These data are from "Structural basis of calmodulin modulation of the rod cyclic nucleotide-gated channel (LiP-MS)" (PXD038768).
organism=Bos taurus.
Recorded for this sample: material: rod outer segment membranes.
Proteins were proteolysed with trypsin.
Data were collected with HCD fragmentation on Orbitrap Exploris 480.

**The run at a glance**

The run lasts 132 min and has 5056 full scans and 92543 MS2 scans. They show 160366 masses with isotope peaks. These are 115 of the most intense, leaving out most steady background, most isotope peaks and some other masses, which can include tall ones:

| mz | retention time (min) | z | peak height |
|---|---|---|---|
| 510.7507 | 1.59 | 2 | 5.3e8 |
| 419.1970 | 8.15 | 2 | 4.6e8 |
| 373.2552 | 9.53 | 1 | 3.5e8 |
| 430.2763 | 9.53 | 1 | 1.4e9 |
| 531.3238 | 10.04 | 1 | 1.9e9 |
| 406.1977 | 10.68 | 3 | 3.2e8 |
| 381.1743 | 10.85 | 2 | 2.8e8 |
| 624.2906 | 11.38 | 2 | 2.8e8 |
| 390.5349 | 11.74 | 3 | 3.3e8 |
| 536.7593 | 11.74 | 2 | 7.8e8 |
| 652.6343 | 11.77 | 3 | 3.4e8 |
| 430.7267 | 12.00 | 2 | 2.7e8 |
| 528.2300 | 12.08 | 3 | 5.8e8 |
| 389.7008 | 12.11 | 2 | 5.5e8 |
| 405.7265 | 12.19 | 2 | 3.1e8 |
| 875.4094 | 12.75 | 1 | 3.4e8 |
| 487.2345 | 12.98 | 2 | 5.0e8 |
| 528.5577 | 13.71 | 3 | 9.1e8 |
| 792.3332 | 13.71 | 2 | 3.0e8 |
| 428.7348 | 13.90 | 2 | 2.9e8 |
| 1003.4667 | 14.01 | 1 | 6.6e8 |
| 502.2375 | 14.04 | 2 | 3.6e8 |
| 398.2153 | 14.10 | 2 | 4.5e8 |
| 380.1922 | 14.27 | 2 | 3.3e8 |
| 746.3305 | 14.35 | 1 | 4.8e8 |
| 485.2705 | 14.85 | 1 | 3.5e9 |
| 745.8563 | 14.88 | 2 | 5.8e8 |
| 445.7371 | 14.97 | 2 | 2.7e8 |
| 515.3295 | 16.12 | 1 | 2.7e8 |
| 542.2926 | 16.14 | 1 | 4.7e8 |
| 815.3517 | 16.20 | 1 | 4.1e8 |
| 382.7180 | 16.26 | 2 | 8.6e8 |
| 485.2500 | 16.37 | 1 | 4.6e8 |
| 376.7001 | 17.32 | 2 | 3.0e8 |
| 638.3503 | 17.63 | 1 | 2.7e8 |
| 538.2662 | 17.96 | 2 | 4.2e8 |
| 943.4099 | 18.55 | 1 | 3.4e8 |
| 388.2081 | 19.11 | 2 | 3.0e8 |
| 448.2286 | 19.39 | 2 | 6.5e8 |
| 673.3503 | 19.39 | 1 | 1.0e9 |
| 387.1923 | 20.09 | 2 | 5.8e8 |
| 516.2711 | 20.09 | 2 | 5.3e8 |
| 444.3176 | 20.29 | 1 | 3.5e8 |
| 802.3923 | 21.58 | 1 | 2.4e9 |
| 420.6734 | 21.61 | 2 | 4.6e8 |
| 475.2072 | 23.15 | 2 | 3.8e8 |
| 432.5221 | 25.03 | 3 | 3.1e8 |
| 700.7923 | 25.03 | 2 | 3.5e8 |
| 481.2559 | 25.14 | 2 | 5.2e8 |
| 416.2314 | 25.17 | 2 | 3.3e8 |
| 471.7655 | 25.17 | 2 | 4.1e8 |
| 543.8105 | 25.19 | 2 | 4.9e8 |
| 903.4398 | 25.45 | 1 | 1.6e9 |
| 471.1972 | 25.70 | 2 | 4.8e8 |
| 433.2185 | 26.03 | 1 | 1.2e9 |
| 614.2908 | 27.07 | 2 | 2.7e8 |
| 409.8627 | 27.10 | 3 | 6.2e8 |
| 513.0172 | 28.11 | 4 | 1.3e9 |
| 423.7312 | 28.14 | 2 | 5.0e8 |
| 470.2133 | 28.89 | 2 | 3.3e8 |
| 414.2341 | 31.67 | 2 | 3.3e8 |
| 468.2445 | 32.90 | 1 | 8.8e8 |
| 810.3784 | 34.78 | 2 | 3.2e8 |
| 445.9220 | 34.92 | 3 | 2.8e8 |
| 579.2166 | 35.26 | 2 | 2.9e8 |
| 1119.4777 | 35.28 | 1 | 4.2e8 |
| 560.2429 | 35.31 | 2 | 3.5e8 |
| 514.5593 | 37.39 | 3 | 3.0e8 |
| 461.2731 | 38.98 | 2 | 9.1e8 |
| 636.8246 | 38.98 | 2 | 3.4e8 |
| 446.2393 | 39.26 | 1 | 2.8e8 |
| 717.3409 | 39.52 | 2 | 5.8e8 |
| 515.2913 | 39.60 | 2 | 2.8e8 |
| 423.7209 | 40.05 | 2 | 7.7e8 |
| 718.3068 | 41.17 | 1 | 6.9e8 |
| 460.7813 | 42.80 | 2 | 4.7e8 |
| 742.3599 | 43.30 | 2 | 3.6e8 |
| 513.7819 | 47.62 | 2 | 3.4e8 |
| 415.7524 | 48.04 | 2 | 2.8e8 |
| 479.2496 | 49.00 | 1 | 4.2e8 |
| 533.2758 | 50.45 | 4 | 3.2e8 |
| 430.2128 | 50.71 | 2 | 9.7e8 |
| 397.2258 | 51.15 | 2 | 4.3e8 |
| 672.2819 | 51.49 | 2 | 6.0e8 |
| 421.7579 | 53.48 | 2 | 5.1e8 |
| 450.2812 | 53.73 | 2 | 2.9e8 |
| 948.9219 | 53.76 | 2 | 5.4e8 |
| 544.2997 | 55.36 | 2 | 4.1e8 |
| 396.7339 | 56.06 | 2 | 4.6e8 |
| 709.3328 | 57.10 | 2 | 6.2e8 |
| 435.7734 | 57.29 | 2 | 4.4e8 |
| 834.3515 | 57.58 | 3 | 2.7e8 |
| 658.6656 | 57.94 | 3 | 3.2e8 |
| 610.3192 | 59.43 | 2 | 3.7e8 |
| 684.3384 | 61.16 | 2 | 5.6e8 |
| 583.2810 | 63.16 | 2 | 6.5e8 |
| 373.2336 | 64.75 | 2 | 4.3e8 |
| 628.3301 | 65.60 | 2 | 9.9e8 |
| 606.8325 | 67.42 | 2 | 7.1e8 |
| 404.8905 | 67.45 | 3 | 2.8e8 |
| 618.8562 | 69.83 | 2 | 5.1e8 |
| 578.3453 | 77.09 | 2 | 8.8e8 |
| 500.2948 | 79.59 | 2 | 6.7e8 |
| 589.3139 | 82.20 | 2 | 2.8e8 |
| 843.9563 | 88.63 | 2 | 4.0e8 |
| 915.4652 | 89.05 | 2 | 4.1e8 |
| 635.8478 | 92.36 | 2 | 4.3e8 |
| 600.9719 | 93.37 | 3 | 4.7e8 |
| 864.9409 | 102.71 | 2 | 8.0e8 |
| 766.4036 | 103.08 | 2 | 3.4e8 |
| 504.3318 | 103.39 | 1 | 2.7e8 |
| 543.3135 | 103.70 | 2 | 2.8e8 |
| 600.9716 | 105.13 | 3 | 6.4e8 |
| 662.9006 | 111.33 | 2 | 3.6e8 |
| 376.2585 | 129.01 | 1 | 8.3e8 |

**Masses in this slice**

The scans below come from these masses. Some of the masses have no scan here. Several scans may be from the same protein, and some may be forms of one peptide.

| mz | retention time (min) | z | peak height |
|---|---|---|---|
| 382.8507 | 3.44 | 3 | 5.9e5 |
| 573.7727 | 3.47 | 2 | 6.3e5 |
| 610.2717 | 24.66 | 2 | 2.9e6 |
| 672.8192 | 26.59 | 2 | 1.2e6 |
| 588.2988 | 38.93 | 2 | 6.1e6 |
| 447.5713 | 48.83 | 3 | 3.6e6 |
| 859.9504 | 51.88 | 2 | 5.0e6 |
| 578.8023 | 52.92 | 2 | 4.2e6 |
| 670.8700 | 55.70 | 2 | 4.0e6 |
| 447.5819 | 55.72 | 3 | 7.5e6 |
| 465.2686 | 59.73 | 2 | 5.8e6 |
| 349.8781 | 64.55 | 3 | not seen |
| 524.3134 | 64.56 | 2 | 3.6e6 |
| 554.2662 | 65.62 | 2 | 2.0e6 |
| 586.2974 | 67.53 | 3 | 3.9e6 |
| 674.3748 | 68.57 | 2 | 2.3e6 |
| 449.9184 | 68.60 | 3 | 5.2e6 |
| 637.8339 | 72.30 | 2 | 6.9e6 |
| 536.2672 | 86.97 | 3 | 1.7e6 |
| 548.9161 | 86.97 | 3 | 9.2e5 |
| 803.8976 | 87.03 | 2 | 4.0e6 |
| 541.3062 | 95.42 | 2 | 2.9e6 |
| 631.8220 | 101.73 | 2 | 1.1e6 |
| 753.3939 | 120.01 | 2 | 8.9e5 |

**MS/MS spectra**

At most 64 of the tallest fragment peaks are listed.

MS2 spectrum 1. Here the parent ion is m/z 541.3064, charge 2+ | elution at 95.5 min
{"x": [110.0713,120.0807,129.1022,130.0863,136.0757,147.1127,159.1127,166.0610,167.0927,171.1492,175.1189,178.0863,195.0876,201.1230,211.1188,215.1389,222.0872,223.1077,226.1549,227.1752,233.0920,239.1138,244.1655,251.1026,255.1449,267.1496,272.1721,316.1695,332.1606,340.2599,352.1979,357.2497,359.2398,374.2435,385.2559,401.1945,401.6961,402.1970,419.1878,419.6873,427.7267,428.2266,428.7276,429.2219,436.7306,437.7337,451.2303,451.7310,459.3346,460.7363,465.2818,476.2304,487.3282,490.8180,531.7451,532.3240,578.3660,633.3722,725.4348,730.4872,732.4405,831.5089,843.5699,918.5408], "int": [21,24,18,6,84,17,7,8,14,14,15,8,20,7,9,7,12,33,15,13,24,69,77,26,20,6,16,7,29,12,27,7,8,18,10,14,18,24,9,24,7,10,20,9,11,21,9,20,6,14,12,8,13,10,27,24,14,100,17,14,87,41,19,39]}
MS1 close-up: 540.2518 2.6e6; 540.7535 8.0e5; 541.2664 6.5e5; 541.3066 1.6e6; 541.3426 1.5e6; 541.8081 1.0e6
ID: YSVVTFLPR
Estimated confidence: 99%
Next best: none
From: Phospholipid-transporting ATPase IB (ATP8A2, C7EXK4)
Identified fragments:
m/z 175.12: y1
m/z 272.17: y2
m/z 385.26: y3
m/z 532.32: y4
m/z 633.37: y5
m/z 732.44: y6
m/z 831.51: y7
m/z 918.54: y8
m/z 251.10: b2
m/z 255.14: y2-NH3
m/z 233.09: b2-H2O
m/z 332.16: b3-H2O
m/z 223.11: a2
m/z 201.12: int VT
m/z 120.08: imm F
m/z 136.08: imm Y
Probably co-isolated: THILLFLPK [z=2] - y1 147.11, b2 239.11, y2 244.17, b3 352.20, y3 357.25, b4 465.28, b5 578.37, b6 725.43, y6 730.49, y7 843.57

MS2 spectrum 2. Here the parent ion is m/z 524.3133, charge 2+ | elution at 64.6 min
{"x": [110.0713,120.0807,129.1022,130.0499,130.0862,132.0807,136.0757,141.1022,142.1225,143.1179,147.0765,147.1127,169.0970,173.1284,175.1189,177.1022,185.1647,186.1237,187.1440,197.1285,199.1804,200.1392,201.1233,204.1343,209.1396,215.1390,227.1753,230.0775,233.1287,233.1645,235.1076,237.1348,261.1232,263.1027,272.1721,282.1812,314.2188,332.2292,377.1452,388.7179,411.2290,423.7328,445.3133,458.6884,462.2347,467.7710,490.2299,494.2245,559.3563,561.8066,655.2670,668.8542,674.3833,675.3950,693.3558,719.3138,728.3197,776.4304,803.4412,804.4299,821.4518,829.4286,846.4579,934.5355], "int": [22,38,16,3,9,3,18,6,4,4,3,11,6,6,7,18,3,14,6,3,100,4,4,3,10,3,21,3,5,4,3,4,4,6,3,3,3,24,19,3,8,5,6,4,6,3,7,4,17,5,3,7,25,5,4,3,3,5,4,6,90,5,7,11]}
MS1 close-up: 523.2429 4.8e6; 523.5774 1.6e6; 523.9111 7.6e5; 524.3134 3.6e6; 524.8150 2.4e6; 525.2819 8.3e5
ID: ILFDNAVKK
Estimated confidence: 99%
Next best: none
From: Asparagine synthetase [glutamine-hydrolyzing] (ASNS, Q1LZA3)
Identified fragments:
m/z 147.11: y1
m/z 445.31: y4
m/z 559.36: y5
m/z 674.38: y6
m/z 821.45: y7
m/z 411.23: y7 2+
m/z 934.54: y8
m/z 467.77: y8 2+
m/z 227.18: b2
m/z 129.10: y1-H2O
m/z 130.09: y1-NH3
m/z 803.44: y7-H2O
m/z 804.43: y7-NH3
m/z 199.18: a2
m/z 230.08: int DN
m/z 235.11: int FD-CO
m/z 263.10: int FD
m/z 377.15: int FDN
m/z 490.23: int LFDN
m/z 120.08: imm F

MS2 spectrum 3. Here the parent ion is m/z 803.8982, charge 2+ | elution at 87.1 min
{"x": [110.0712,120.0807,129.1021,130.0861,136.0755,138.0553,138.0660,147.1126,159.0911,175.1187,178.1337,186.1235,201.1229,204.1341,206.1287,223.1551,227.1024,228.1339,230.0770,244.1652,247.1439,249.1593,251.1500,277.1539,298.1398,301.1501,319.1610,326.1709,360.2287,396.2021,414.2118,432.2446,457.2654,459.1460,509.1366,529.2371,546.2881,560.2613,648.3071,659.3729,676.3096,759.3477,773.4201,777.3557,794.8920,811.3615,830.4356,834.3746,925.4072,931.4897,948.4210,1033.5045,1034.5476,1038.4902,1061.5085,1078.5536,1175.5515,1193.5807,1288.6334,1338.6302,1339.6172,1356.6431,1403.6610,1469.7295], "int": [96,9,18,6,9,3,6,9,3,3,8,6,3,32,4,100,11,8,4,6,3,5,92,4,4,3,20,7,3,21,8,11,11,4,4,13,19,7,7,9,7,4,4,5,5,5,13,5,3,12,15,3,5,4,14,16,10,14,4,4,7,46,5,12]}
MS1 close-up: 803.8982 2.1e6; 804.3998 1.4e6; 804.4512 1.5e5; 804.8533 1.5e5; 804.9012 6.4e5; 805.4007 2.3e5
ID: HLYDFTGNLNLDGK
Estimated confidence: 99%
Next best: none
From: Phospholipid-transporting ATPase IB (ATP8A2, C7EXK4)
Identified fragments:
m/z 147.11: y1
m/z 204.13: y2
m/z 319.16: y3
m/z 432.24: y4
m/z 546.29: y5
m/z 659.37: y6
m/z 773.42: y7
m/z 830.44: y8
m/z 931.49: y9
m/z 1078.55: y10
m/z 1193.58: y11
m/z 1356.64: y12
m/z 1469.73: y13
m/z 251.15: b2
m/z 414.21: b3
m/z 529.24: b4
m/z 676.31: b5
m/z 777.36: b6
m/z 834.37: b7
m/z 948.42: b8
m/z 1061.51: b9
m/z 1175.55: b10
m/z 1288.63: b11
m/z 1403.66: b12
m/z 129.10: y1-H2O
m/z 130.09: y1-NH3
m/z 186.12: y2-H2O
m/z 301.15: y3-H2O
m/z 1338.63: y12-H2O
m/z 1339.62: y12-NH3
m/z 396.20: b3-H2O
m/z 759.35: b6-H2O
m/z 223.16: a2
m/z 1033.50: a9
m/z 794.89: p-H2O 2+
m/z 228.13: int NL
m/z 249.16: int LY-CO
m/z 277.15: int LY
m/z 110.07: imm H
m/z 120.08: imm F
m/z 136.08: imm Y

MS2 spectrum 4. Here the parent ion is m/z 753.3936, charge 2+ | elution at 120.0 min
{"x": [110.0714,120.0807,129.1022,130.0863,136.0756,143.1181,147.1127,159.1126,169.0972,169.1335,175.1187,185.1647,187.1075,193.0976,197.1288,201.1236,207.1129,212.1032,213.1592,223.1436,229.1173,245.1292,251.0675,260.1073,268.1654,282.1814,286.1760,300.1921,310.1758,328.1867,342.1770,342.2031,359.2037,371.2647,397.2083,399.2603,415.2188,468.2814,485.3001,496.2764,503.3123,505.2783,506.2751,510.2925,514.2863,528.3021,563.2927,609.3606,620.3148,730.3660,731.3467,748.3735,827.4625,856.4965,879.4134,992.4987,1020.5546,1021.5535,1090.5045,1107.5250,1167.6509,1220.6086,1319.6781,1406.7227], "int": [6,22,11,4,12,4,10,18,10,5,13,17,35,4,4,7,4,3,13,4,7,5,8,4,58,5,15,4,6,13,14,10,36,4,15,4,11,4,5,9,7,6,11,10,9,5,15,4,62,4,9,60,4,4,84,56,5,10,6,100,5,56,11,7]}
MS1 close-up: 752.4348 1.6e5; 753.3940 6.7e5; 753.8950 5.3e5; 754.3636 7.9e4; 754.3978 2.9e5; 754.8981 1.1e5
ID: VSVLDLMQGGFPSR
Estimated confidence: 99%
Next best: none
From: Unconventional myosin-VI (MYO6, E1BPK6)
Identified fragments:
m/z 175.12: y1
m/z 359.20: y3
m/z 506.28: y4
m/z 563.29: y5
m/z 620.31: y6
m/z 748.37: y7
m/z 879.41: y8
m/z 992.50: y9
m/z 1107.53: y10
m/z 1220.61: y11
m/z 1319.68: y12
m/z 187.11: b2
m/z 286.18: b3
m/z 399.26: b4
m/z 514.29: b5
m/z 342.18: y3-NH3
m/z 730.37: y7-H2O
m/z 731.35: y7-NH3
m/z 1090.50: y10-NH3
m/z 169.10: b2-H2O
m/z 268.17: b3-H2O
m/z 496.28: b5-H2O
m/z 609.36: b6-H2O
m/z 159.11: a2
m/z 371.26: a4
m/z 185.16: int VL-CO
m/z 201.12: int LD-CO
m/z 213.16: int VL
m/z 229.12: int LD
m/z 245.13: int FP
m/z 260.11: int MQ
m/z 282.18: int SVL-H2O
m/z 300.19: int SVL
m/z 328.19: int VLD
m/z 342.20: int LDL
m/z 415.22: int SVLD
m/z 120.08: imm F

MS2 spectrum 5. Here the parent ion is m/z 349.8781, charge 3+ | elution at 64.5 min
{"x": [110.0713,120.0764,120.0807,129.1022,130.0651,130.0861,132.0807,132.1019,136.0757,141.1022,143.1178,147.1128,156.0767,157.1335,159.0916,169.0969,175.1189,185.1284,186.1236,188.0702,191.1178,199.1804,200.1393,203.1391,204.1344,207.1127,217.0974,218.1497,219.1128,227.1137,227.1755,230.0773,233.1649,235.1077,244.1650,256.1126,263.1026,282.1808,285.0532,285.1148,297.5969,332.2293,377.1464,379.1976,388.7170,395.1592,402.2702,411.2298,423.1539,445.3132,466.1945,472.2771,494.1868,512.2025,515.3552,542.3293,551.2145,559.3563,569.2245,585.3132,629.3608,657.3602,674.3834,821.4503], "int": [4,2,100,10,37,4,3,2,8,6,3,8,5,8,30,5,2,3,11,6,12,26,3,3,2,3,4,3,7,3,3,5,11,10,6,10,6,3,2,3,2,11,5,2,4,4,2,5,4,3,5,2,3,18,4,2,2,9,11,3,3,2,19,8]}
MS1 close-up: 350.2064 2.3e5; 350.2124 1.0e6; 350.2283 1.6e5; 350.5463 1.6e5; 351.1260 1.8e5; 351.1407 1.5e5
Same neutral mass as scan 2, in a different charge state and at about the same time. The peaks in common include that scan's b2, y1, y4, y5, y6, y7 and y7 2+.
ID: ILFDNAVKK
Estimated confidence: 99%
Next best: none
From: Asparagine synthetase [glutamine-hydrolyzing] (ASNS, Q1LZA3)
Identified fragments:
m/z 147.11: y1
m/z 445.31: y4
m/z 559.36: y5
m/z 674.38: y6
m/z 821.45: y7
m/z 411.23: y7 2+
m/z 227.18: b2
m/z 129.10: y1-H2O
m/z 130.09: y1-NH3
m/z 542.33: y5-NH3
m/z 657.36: y6-NH3
m/z 199.18: a2
m/z 377.15: int FDN
m/z 120.08: imm F

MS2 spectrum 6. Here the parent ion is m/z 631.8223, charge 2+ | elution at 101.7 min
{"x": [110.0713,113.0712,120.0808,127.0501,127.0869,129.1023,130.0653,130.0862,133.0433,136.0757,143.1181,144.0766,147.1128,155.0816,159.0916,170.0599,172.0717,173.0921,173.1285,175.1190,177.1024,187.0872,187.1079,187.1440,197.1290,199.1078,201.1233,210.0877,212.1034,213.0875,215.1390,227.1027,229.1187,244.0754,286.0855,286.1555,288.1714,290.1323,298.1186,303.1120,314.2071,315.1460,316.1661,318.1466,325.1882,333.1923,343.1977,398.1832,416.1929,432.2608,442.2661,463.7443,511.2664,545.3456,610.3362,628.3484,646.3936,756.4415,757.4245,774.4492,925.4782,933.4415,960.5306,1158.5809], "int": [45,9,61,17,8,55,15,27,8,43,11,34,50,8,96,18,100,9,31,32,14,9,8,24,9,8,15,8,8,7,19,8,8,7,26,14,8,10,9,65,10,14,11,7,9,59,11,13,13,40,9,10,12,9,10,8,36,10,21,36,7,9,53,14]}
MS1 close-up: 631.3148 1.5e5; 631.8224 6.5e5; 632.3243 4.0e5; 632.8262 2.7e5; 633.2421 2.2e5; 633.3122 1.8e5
ID: NGMWQTIVWK
Estimated confidence: 99%
Next best: none
From: Phospholipid-transporting ATPase IB (ATP8A2, C7EXK4)
Identified fragments:
m/z 147.11: y1
m/z 333.19: y2
m/z 432.26: y3
m/z 545.35: y4
m/z 646.39: y5
m/z 774.45: y6
m/z 960.53: y7
m/z 172.07: b2
m/z 303.11: b3
m/z 129.10: y1-H2O
m/z 130.09: y1-NH3
m/z 316.17: y2-NH3
m/z 756.44: y6-H2O
m/z 757.42: y6-NH3
m/z 286.09: b3-NH3
m/z 144.08: a2
m/z 187.14: int TI-CO
m/z 197.13: int TI-H2O
m/z 215.14: int TI
m/z 286.16: int VW
m/z 314.21: int TIV
m/z 315.15: int WQ
m/z 325.19: int QTI-H2O
m/z 343.20: int QTI
m/z 398.18: int WQT-H2O
m/z 416.19: int WQT
m/z 442.27: int QTIV
m/z 159.09: imm W

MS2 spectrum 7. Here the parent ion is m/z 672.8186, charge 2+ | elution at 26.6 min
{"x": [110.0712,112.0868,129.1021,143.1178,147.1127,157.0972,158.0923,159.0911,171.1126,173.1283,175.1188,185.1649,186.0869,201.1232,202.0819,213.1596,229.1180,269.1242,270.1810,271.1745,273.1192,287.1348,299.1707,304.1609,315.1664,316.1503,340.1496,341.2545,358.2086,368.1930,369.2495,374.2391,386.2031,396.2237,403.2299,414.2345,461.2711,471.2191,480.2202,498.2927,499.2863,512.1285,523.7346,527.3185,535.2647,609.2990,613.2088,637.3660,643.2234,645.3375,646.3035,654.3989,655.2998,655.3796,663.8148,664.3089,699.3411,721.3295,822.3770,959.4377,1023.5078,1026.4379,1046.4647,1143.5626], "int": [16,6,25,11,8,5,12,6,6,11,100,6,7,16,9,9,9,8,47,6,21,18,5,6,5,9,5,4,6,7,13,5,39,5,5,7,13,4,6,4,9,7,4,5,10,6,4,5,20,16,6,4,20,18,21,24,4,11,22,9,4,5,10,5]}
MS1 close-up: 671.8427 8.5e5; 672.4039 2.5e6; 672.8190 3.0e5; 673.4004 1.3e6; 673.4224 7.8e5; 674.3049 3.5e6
ID: QGLSHTADMQTR
Estimated confidence: 99%
Next best: none
From: Phospholipid-transporting ATPase IB (ATP8A2, C7EXK4)
Identified fragments:
m/z 175.12: y1
m/z 535.26: y4
m/z 721.33: y6
m/z 822.38: y7
m/z 959.44: y8
m/z 480.22: y8 2+
m/z 1046.46: y9
m/z 523.73: y9 2+
m/z 186.09: b2
m/z 299.17: b3
m/z 386.20: b4
m/z 368.19: b4-H2O
m/z 158.09: a2
m/z 271.17: a3
m/z 358.21: a4
m/z 663.81: p-H2O 2+
m/z 664.31: p-NH3 2+
m/z 143.12: int GL-CO
m/z 171.11: int GL
m/z 173.13: int LS-CO
m/z 201.12: int LS
m/z 110.07: imm H
m/z 112.09: imm R-NH3

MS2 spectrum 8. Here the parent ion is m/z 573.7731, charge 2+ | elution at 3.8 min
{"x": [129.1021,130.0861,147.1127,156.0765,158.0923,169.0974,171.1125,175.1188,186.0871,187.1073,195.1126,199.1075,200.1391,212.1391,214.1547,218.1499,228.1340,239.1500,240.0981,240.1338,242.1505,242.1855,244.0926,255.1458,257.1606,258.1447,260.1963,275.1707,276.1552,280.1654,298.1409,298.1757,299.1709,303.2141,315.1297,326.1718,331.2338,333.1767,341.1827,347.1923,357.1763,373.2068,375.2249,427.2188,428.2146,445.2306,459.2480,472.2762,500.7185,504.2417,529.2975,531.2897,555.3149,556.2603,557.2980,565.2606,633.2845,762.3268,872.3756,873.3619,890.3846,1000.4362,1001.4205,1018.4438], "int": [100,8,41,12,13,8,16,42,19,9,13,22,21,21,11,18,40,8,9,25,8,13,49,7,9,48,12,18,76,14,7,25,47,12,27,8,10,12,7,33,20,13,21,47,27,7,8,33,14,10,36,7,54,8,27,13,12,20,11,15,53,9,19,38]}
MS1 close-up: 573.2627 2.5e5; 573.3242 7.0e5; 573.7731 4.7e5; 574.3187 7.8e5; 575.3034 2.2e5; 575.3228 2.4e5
ID: KQQEEEAER
Estimated confidence: 99%
Next best: none
From: Unconventional myosin-VI (MYO6, E1BPK6)
Identified fragments:
m/z 175.12: y1
m/z 504.24: y4
m/z 633.28: y5
m/z 762.33: y6
m/z 890.38: y7
m/z 1018.44: y8
m/z 257.16: b2
m/z 158.09: y1-NH3
m/z 872.38: y7-H2O
m/z 873.36: y7-NH3
m/z 1000.44: y8-H2O
m/z 1001.42: y8-NH3
m/z 500.72: y8-H2O 2+
m/z 239.15: b2-H2O
m/z 240.13: b2-NH3
m/z 565.26: p-NH3 2+

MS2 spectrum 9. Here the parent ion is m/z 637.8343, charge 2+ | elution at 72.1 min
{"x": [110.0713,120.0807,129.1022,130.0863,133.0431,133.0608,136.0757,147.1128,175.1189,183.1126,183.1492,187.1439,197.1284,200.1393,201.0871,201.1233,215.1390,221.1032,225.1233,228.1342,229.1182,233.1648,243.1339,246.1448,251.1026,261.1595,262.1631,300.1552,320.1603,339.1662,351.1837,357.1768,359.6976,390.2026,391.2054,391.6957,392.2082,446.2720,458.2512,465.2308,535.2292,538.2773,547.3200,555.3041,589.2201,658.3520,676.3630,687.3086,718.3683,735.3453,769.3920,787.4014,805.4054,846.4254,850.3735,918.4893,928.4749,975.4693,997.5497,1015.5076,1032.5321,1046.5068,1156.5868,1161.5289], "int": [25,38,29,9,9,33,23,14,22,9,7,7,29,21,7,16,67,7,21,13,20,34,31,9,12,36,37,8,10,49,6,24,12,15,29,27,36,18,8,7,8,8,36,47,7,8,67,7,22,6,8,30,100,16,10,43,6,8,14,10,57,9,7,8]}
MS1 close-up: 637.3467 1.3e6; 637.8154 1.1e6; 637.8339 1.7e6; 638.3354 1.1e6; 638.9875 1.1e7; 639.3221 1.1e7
ID: ELNLEETGLTR
Estimated confidence: 99%
Next best: none
From: Unconventional myosin-VI (MYO6, E1BPK6)
Identified fragments:
m/z 175.12: y1
m/z 446.27: y4
m/z 547.32: y5
m/z 676.36: y6
m/z 805.41: y7
m/z 918.49: y8
m/z 1032.53: y9
m/z 243.13: b2
m/z 357.18: b3
m/z 658.35: y6-H2O
m/z 787.40: y7-H2O
m/z 1015.51: y9-NH3
m/z 225.12: b2-H2O
m/z 339.17: b3-H2O
m/z 215.14: a2
m/z 200.14: int LN-CO
m/z 228.13: int LN

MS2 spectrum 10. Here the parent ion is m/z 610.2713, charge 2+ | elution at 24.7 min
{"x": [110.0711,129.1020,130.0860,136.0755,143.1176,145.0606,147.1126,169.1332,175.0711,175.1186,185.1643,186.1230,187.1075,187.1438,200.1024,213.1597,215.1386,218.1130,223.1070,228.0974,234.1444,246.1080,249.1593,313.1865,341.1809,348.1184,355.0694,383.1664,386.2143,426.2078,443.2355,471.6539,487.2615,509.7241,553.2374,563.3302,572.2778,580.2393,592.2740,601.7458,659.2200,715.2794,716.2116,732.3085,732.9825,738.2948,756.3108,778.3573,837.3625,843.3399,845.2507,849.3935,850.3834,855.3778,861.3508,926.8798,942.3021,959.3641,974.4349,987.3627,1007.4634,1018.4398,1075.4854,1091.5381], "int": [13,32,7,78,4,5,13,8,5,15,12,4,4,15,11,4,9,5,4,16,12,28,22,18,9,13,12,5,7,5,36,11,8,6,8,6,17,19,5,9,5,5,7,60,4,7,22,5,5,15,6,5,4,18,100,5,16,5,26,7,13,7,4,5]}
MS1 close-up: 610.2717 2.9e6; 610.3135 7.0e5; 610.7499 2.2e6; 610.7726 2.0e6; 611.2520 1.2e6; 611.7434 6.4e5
ID: SGTIEC(+57.02)EGPNR
Estimated confidence: 99%
Next best: none
From: Phospholipid-transporting ATPase IB (ATP8A2, C7EXK4)
Identified fragments:
m/z 175.12: y1
m/z 386.21: y3
m/z 443.24: y4
m/z 572.28: y5
m/z 732.31: y6
m/z 861.35: y7
m/z 974.43: y8
m/z 1075.49: y9
m/z 145.06: b2
m/z 246.11: b3
m/z 426.21: y4-NH3
m/z 715.28: y6-NH3
m/z 843.34: y7-H2O
m/z 228.10: b3-H2O
m/z 341.18: b4-H2O
m/z 218.11: a3
m/z 187.14: int TI-CO
m/z 215.14: int TI

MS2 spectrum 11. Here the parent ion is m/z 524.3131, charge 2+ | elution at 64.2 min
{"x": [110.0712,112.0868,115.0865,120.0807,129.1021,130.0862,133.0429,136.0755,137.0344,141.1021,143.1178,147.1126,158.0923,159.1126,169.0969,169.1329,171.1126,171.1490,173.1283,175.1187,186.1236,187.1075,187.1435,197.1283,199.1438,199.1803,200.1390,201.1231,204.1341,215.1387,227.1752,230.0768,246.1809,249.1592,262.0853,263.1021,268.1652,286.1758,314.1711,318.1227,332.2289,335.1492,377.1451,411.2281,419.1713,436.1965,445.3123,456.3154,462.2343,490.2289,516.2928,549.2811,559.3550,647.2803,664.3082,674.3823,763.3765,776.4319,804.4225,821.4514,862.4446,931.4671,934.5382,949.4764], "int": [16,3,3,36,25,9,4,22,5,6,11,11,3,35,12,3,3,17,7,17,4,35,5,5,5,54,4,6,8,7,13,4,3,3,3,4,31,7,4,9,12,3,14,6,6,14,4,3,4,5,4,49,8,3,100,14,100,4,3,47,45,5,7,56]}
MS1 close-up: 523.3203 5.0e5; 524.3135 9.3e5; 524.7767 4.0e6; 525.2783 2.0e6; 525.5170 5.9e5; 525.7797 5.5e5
The same precursor as scan 2 and at about the same time. Recurring here: scan 2's b2, y1, y4, y5, y6, y7, y7 2+ and y8.
ID: ILFDNAVKK
Estimated confidence: 99%
Next best: none
From: Asparagine synthetase [glutamine-hydrolyzing] (ASNS, Q1LZA3)
Identified fragments:
m/z 147.11: y1
m/z 445.31: y4
m/z 559.36: y5
m/z 674.38: y6
m/z 821.45: y7
m/z 411.23: y7 2+
m/z 934.54: y8
m/z 227.18: b2
m/z 129.10: y1-H2O
m/z 130.09: y1-NH3
m/z 804.42: y7-NH3
m/z 199.18: a2
m/z 377.15: int FDN
m/z 490.23: int LFDN
m/z 120.08: imm F

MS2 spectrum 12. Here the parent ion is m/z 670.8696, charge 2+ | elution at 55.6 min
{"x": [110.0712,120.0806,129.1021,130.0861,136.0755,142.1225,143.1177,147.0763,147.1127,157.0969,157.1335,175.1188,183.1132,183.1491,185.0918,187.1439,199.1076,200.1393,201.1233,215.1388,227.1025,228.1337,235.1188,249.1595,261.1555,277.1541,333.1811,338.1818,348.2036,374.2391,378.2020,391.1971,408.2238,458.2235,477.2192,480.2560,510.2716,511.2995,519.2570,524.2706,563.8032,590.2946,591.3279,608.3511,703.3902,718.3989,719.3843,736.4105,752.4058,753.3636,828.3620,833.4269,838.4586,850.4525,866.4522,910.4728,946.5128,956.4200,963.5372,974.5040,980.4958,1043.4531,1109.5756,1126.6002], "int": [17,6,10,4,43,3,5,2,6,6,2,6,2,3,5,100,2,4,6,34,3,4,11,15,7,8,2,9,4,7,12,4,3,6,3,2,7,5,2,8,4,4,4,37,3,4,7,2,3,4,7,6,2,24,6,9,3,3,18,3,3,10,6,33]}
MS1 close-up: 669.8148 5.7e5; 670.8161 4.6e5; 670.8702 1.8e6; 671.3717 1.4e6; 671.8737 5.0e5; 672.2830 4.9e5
ID: TIYLNQPHLNK
Estimated confidence: 99%
Next best: none
From: Phospholipid-transporting ATPase IB (ATP8A2, C7EXK4)
Identified fragments:
m/z 147.11: y1
m/z 261.16: y2
m/z 374.24: y3
m/z 511.30: y4
m/z 608.35: y5
m/z 736.41: y6
m/z 850.45: y7
m/z 963.54: y8
m/z 1126.60: y9
m/z 563.80: y9 2+
m/z 215.14: b2
m/z 378.20: b3
m/z 129.10: y1-H2O
m/z 130.09: y1-NH3
m/z 591.33: y5-NH3
m/z 719.38: y6-NH3
m/z 833.43: y7-NH3
m/z 946.51: y8-NH3
m/z 1109.58: y9-NH3
m/z 187.14: a2
m/z 200.14: int LN-CO
m/z 228.13: int LN
m/z 235.12: int PH
m/z 249.16: int IY-CO
m/z 277.15: int IY
m/z 348.20: int PHL
m/z 391.20: int YLN
m/z 477.22: int NQPH
m/z 519.26: int YLNQ
m/z 110.07: imm H
m/z 136.08: imm Y

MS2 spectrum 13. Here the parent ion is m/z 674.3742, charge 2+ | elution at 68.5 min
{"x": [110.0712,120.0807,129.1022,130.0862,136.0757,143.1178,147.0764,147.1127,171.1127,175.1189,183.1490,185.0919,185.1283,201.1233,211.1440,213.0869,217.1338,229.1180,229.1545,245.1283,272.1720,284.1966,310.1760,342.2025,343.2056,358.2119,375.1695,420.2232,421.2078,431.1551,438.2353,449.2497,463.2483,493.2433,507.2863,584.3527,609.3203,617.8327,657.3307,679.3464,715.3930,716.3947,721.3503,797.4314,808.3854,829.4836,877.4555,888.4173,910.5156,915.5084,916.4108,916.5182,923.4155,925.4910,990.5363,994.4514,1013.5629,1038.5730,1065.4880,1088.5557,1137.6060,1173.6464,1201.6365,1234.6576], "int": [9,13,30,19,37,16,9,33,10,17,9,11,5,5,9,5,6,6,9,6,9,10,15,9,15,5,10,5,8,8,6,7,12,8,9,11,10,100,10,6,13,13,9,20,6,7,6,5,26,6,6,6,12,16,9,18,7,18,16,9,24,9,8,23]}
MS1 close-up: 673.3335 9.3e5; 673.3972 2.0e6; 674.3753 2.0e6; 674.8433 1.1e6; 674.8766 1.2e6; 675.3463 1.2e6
ID: IPFIRPADQYK
Estimated confidence: 99%
Next best: none
From: Unconventional myosin-VI (MYO6, E1BPK6)
Identified fragments:
m/z 147.11: y1
m/z 310.18: y2
m/z 438.24: y3
m/z 721.35: y6
m/z 877.46: y7
m/z 990.54: y8
m/z 1137.61: y9
m/z 1234.66: y10
m/z 617.83: y10 2+
m/z 211.14: b2
m/z 358.21: b3
m/z 910.52: b8
m/z 1038.57: b9
m/z 1201.64: b10
m/z 129.10: y1-H2O
m/z 130.09: y1-NH3
m/z 420.22: y3-H2O
m/z 421.21: y3-NH3
m/z 609.32: y10-NH3 2+
m/z 183.15: a2
m/z 1173.65: a10
m/z 217.13: int PF-CO
m/z 245.13: int PF
m/z 120.08: imm F
m/z 136.08: imm Y
Probably co-isolated: GILAADESVGSMAK [z=2] - b2 171.11, b3 284.20, y5 493.24, y7 679.35, y8 808.39, y9 923.42, y10 994.45, y11 1065.49

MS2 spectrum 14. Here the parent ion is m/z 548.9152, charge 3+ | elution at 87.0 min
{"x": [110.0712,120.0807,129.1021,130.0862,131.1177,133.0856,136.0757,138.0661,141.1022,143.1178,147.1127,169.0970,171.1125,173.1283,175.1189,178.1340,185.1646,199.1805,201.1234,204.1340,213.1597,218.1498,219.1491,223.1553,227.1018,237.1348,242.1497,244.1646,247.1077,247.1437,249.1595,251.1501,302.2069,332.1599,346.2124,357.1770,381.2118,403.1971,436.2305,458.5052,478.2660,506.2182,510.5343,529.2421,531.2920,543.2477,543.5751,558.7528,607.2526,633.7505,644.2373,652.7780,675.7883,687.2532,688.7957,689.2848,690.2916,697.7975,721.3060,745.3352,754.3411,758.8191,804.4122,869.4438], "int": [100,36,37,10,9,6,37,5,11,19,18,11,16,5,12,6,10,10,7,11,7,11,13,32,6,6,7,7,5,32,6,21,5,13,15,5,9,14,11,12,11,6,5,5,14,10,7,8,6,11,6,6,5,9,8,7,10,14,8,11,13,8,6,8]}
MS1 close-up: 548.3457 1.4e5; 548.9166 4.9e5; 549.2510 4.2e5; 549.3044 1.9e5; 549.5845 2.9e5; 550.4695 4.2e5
ID: no confident match

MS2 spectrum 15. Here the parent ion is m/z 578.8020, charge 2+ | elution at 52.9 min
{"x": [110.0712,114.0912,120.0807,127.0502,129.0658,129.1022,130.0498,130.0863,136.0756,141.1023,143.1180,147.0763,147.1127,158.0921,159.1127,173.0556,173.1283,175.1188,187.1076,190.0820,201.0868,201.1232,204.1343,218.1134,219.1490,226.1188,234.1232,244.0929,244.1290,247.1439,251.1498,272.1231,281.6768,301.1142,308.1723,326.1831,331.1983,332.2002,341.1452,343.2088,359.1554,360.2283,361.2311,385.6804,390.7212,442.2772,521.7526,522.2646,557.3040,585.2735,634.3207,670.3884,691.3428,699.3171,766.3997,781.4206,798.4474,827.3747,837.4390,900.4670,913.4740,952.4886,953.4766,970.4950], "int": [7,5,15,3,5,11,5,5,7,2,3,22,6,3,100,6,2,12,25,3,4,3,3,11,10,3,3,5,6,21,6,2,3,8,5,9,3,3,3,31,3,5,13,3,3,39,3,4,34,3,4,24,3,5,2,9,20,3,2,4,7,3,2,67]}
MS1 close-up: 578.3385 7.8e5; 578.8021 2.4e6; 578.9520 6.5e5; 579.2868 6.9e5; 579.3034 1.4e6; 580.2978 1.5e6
ID: SVGDQLDVPAR
Estimated confidence: 99%
Next best: none
From: Phospholipid-transporting ATPase IB (ATP8A2, C7EXK4)
Identified fragments:
m/z 175.12: y1
m/z 343.21: y3
m/z 442.28: y4
m/z 557.30: y5
m/z 670.39: y6
m/z 798.45: y7
m/z 913.47: y8
m/z 970.50: y9
m/z 187.11: b2
m/z 244.13: b3
m/z 359.16: b4
m/z 158.09: y1-NH3
m/z 326.18: y3-NH3
m/z 781.42: y7-NH3
m/z 390.72: y7-H2O 2+
m/z 952.49: y9-H2O
m/z 953.48: y9-NH3
m/z 226.12: b3-H2O
m/z 341.15: b4-H2O
m/z 159.11: a2
m/z 173.06: int GD
m/z 244.09: int DQ
m/z 272.12: int VGD
m/z 301.11: int GDQ

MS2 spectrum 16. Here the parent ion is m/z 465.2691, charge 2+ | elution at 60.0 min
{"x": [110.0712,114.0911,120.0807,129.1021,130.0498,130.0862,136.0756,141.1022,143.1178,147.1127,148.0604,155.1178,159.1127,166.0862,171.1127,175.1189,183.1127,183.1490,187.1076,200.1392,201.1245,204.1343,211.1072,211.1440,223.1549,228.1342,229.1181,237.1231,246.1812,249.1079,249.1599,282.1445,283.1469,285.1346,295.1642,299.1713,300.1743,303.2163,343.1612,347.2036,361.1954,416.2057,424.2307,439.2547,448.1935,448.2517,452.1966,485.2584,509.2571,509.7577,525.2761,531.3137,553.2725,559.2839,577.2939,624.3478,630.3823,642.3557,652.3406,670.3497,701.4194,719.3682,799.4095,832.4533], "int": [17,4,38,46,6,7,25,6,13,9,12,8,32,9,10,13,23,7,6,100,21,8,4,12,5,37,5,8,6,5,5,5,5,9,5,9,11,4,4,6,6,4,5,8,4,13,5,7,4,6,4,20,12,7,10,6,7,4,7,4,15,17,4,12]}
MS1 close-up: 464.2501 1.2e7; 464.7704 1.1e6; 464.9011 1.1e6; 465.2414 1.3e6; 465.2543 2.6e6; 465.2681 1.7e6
ID: EVAVGDIVK
Estimated confidence: 90%
Next best: none
From: Phospholipid-transporting ATPase IB (ATP8A2, C7EXK4)
Identified fragments:
m/z 147.11: y1
m/z 246.18: y2
m/z 531.31: y5
m/z 630.38: y6
m/z 701.42: y7
m/z 229.12: b2
m/z 129.10: y1-H2O
m/z 130.09: y1-NH3
m/z 211.11: b2-H2O
m/z 282.14: b3-H2O
m/z 201.12: a2

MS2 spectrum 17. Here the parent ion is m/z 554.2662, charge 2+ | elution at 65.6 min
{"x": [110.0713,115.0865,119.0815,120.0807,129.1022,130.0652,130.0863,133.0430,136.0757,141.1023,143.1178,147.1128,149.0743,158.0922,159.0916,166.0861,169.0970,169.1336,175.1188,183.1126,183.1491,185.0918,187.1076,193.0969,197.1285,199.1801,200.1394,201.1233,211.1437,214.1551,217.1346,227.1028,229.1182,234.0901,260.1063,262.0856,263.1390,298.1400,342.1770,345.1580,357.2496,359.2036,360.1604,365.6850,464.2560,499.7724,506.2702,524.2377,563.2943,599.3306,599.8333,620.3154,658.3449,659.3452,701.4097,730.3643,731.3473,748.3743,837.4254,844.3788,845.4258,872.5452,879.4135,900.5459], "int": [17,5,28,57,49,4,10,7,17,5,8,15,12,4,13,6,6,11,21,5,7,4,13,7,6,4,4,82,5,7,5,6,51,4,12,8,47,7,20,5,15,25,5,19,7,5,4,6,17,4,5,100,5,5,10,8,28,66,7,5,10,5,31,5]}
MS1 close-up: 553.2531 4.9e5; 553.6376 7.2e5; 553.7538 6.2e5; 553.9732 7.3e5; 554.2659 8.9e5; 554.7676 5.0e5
Against scan 4, this peptide measures about 398.25 Da lighter. Recurring here: scan 4's y1, y3, y4, y5, y6, y7 and y8.
ID: DLMQGGFPSR
Estimated confidence: 99%
Next best: none
From: Unconventional myosin-VI (MYO6, E1BPK6)
Identified fragments:
m/z 175.12: y1
m/z 359.20: y3
m/z 506.27: y4
m/z 563.29: y5
m/z 620.32: y6
m/z 748.37: y7
m/z 879.41: y8
m/z 229.12: b2
m/z 360.16: b3
m/z 158.09: y1-NH3
m/z 342.18: y3-NH3
m/z 730.36: y7-H2O
m/z 731.35: y7-NH3
m/z 365.69: y7-H2O 2+
m/z 201.12: a2
m/z 185.09: int PS
m/z 260.11: int MQ
m/z 120.08: imm F

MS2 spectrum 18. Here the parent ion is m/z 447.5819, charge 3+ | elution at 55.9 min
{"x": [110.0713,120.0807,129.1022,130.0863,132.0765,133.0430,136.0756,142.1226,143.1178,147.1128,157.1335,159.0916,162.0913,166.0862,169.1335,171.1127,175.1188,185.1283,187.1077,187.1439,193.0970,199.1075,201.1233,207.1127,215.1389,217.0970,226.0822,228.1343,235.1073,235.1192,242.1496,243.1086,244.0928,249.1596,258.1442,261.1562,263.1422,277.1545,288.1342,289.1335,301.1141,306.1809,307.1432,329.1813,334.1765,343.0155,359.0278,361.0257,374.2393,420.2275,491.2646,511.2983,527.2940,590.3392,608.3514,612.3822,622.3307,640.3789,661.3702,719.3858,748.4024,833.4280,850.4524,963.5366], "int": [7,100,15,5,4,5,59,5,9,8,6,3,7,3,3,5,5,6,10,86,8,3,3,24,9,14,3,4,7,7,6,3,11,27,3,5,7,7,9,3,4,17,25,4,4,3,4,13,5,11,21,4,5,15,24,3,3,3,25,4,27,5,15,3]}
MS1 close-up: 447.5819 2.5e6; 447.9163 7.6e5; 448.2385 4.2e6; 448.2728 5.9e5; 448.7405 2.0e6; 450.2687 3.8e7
Same neutral mass as scan 12, at another charge and at about the same time. Shared peaks include that scan's b2, y1, y2, y3, y4, y5, y7 and y8.
ID: TIYLNQPHLNK
Estimated confidence: 99%
Next best: none
From: Phospholipid-transporting ATPase IB (ATP8A2, C7EXK4)
Identified fragments:
m/z 147.11: y1
m/z 261.16: y2
m/z 374.24: y3
m/z 511.30: y4
m/z 608.35: y5
m/z 850.45: y7
m/z 963.54: y8
m/z 215.14: b2
m/z 129.10: y1-H2O
m/z 130.09: y1-NH3
m/z 719.39: y6-NH3
m/z 833.43: y7-NH3
m/z 187.14: a2
m/z 110.07: imm H
m/z 136.08: imm Y
Probably co-isolated: FSAVALC(+57.02)K [z=2] - b2 235.11, y2 307.14, y3 420.23, y4 491.26, y6 661.37, y7 748.40

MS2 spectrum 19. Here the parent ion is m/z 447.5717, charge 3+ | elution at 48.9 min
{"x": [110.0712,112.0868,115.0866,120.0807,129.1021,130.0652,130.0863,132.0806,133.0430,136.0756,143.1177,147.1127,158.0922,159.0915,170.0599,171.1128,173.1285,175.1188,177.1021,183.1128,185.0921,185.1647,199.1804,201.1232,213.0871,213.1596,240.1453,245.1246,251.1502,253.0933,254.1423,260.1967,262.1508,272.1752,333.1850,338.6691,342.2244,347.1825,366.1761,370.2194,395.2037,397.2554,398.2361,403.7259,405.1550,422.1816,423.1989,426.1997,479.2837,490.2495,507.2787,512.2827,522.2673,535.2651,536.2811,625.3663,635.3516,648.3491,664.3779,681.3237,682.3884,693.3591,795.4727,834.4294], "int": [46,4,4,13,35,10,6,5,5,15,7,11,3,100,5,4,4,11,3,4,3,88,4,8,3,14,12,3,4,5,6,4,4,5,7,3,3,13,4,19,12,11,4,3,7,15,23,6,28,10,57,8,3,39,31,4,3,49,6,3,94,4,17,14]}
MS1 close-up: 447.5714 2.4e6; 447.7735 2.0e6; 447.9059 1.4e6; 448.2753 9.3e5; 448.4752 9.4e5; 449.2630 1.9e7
ID: RVNHWLIC(+57.02)SR
Estimated confidence: 99%
Next best: none
From: Unconventional myosin-VI (MYO6, E1BPK6)
Identified fragments:
m/z 175.12: y1
m/z 262.15: y2
m/z 422.18: y3
m/z 535.27: y4
m/z 648.35: y5
m/z 834.43: y6
m/z 370.22: b3
m/z 507.28: b4
m/z 254.14: b4 2+
m/z 693.36: b5
m/z 347.18: b5 2+
m/z 403.73: b6 2+
m/z 158.09: y1-NH3
m/z 245.12: y2-NH3
m/z 405.16: y3-NH3
m/z 120.08: b2-NH3 2+
m/z 177.10: b3-NH3 2+
m/z 490.25: b4-NH3
m/z 338.67: b5-NH3 2+
m/z 342.22: a3
m/z 479.28: a4
m/z 110.07: imm H
m/z 112.09: imm R-NH3
m/z 133.04: imm C(cam)
m/z 159.09: imm W

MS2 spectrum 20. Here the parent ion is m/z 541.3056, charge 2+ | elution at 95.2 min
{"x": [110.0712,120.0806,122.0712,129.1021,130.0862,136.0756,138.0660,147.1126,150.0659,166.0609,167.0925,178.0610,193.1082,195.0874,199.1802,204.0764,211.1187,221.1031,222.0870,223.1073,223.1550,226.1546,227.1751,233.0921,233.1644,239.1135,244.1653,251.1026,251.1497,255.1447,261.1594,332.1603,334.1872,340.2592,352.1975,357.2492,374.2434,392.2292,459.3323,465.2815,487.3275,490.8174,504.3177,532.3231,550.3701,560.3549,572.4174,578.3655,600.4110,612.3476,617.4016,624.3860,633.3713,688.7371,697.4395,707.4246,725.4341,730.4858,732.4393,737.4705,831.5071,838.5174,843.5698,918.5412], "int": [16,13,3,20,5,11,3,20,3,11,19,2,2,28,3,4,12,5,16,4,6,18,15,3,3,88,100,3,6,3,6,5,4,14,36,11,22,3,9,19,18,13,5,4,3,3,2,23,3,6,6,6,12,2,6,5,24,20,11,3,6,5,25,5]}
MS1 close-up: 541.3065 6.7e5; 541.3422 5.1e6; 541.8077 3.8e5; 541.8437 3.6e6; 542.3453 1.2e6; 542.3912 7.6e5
Same precursor as scan 1 and at about the same time. Recurring here: that scan's b2, y4, y5, y6, y7 and y8.
ID: YSVVTFLPR
Estimated confidence: 90%
Next best: none
From: Phospholipid-transporting ATPase IB (ATP8A2, C7EXK4)
Identified fragments:
m/z 532.32: y4
m/z 633.37: y5
m/z 732.44: y6
m/z 831.51: y7
m/z 918.54: y8
m/z 251.10: b2
m/z 255.14: y2-NH3
m/z 233.09: b2-H2O
m/z 332.16: b3-H2O
m/z 223.11: a2
m/z 120.08: imm F
m/z 136.08: imm Y
Probably co-isolated: THILLFLPK [z=2] - y1 147.11, b2 239.11, y2 244.17, b3 352.20, y3 357.25, b4 465.28, y4 504.32, b5 578.37, y5 617.40, b6 725.43, y6 730.49, b7 838.52, y7 843.57

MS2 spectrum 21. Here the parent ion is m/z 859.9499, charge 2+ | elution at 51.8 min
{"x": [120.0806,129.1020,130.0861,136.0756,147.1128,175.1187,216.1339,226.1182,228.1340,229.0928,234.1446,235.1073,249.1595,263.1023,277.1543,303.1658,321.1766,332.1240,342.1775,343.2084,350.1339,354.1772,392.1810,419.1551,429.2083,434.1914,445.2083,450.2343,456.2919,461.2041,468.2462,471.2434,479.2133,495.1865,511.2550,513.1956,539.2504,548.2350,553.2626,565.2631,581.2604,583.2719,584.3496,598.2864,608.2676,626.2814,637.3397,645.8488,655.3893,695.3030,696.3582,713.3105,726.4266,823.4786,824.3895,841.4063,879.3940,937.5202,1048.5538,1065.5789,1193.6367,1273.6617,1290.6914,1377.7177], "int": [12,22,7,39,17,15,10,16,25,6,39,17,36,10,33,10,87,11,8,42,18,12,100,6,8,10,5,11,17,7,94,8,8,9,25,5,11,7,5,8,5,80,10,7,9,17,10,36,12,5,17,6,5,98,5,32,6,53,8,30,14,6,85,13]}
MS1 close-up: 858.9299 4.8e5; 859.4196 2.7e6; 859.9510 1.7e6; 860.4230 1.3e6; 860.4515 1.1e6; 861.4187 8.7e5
ID: LNNSPQQNPAAQLPAR
Estimated confidence: 99%
Next best: none
From: Unconventional myosin-VI (MYO6, E1BPK6)
Identified fragments:
m/z 175.12: y1
m/z 343.21: y3
m/z 456.29: y4
m/z 584.35: y5
m/z 655.39: y6
m/z 726.43: y7
m/z 823.48: y8
m/z 937.52: y9
m/z 1065.58: y10
m/z 1193.64: y11
m/z 1290.69: y12
m/z 645.85: y12 2+
m/z 1377.72: y13
m/z 228.13: b2
m/z 342.18: b3
m/z 429.21: b4
m/z 1048.55: y10-NH3
m/z 1273.66: y12-NH3
m/z 637.34: y12-NH3 2+
m/z 879.39: b8-NH3
m/z 354.18: int PQQ

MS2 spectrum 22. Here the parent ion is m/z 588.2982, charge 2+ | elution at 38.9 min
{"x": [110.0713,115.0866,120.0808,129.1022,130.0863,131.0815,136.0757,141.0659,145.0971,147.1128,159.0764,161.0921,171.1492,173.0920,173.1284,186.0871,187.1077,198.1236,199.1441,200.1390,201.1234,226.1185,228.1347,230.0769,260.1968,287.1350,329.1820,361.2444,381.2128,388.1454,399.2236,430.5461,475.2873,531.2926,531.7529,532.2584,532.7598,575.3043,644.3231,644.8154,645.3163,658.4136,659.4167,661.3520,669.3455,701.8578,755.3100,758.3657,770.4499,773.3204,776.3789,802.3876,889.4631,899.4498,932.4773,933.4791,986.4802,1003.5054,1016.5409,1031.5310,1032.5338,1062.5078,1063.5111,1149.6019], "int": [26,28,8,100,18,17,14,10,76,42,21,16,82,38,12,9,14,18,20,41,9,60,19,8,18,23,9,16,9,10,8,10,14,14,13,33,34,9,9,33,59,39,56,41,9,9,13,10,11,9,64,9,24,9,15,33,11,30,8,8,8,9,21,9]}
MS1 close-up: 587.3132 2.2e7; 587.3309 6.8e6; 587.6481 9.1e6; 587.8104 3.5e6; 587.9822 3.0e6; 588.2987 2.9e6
ID: TANLDGETNLK
Estimated confidence: 99%
Next best: none
From: Phospholipid-transporting ATPase IB (ATP8A2, C7EXK4)
Identified fragments:
m/z 147.11: y1
m/z 260.20: y2
m/z 475.29: y4
m/z 661.35: y6
m/z 776.38: y7
m/z 889.46: y8
m/z 1003.51: y9
m/z 173.09: b2
m/z 287.14: b3
m/z 129.10: y1-H2O
m/z 130.09: y1-NH3
m/z 644.32: y6-NH3
m/z 758.37: y7-H2O
m/z 986.48: y9-NH3
m/z 145.10: a2
m/z 329.18: int TNL

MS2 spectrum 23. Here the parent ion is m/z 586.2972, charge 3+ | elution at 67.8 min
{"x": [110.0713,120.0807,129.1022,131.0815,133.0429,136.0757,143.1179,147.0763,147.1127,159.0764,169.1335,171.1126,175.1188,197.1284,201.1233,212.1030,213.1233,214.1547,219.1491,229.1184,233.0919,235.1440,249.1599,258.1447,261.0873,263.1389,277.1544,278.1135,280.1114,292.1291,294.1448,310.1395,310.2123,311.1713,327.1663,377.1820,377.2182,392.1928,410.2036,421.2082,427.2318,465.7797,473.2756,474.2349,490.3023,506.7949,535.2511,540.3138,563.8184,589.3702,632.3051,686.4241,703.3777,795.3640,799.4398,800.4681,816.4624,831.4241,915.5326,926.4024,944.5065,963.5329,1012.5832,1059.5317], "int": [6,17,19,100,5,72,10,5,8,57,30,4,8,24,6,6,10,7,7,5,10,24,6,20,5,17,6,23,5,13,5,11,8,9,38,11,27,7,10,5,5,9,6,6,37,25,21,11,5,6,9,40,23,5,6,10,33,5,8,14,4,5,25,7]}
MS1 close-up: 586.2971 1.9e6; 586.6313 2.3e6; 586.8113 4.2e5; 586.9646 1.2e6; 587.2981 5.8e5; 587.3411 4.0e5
ID: unknown

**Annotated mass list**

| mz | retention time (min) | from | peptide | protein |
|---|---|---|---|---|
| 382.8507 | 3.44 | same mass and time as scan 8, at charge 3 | KQQEEEAER | MYO6 |
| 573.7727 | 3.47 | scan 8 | KQQEEEAER | MYO6 |
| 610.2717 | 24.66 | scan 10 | SGTIEC(+57.02)EGPNR | ATP8A2 |
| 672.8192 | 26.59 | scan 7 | QGLSHTADMQTR | ATP8A2 |
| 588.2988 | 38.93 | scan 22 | TANLDGETNLK | ATP8A2 |
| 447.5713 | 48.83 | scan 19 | RVNHWLIC(+57.02)SR | MYO6 |
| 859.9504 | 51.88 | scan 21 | LNNSPQQNPAAQLPAR | MYO6 |
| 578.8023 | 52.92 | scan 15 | SVGDQLDVPAR | ATP8A2 |
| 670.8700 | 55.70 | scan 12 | TIYLNQPHLNK | ATP8A2 |
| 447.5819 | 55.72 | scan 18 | TIYLNQPHLNK | ATP8A2 |
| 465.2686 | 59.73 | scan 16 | EVAVGDIVK | ATP8A2 |
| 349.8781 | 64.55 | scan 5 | ILFDNAVKK | ASNS |
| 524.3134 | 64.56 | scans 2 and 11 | ILFDNAVKK | ASNS |
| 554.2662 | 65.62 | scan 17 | DLMQGGFPSR | MYO6 |
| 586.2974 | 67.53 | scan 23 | unassigned | - |
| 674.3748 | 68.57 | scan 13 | IPFIRPADQYK | MYO6 |
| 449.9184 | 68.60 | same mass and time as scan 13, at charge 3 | IPFIRPADQYK | MYO6 |
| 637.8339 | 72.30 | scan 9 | ELNLEETGLTR | MYO6 |
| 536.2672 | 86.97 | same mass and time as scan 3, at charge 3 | HLYDFTGNLNLDGK | ATP8A2 |
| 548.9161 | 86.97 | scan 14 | unassigned | - |
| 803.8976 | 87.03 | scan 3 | HLYDFTGNLNLDGK | ATP8A2 |
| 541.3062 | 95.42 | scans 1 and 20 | YSVVTFLPR | ATP8A2 |
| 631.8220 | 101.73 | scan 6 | NGMWQTIVWK | ATP8A2 |
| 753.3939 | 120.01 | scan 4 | VSVLDLMQGGFPSR | MYO6 |

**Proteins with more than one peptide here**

- Scans 1, 3, 6, 7, 10, 12, 15, 16, 18, 20 and 22: 9 peptides of Phospholipid-transporting ATPase IB (ATP8A2, C7EXK4). These scans cover residues 6-27, 38-46, 119-137, 164-174, 177-188 and 195-219 of its 1148 residues.
- Scans 4, 8, 9, 13, 17, 19 and 21: 7 peptides of Unconventional myosin-VI (MYO6, E1BPK6). These scans cover residues 695-708, 783-792, 917-925, 1153-1168, 1183-1193 and 1238-1248 of its 1295 residues.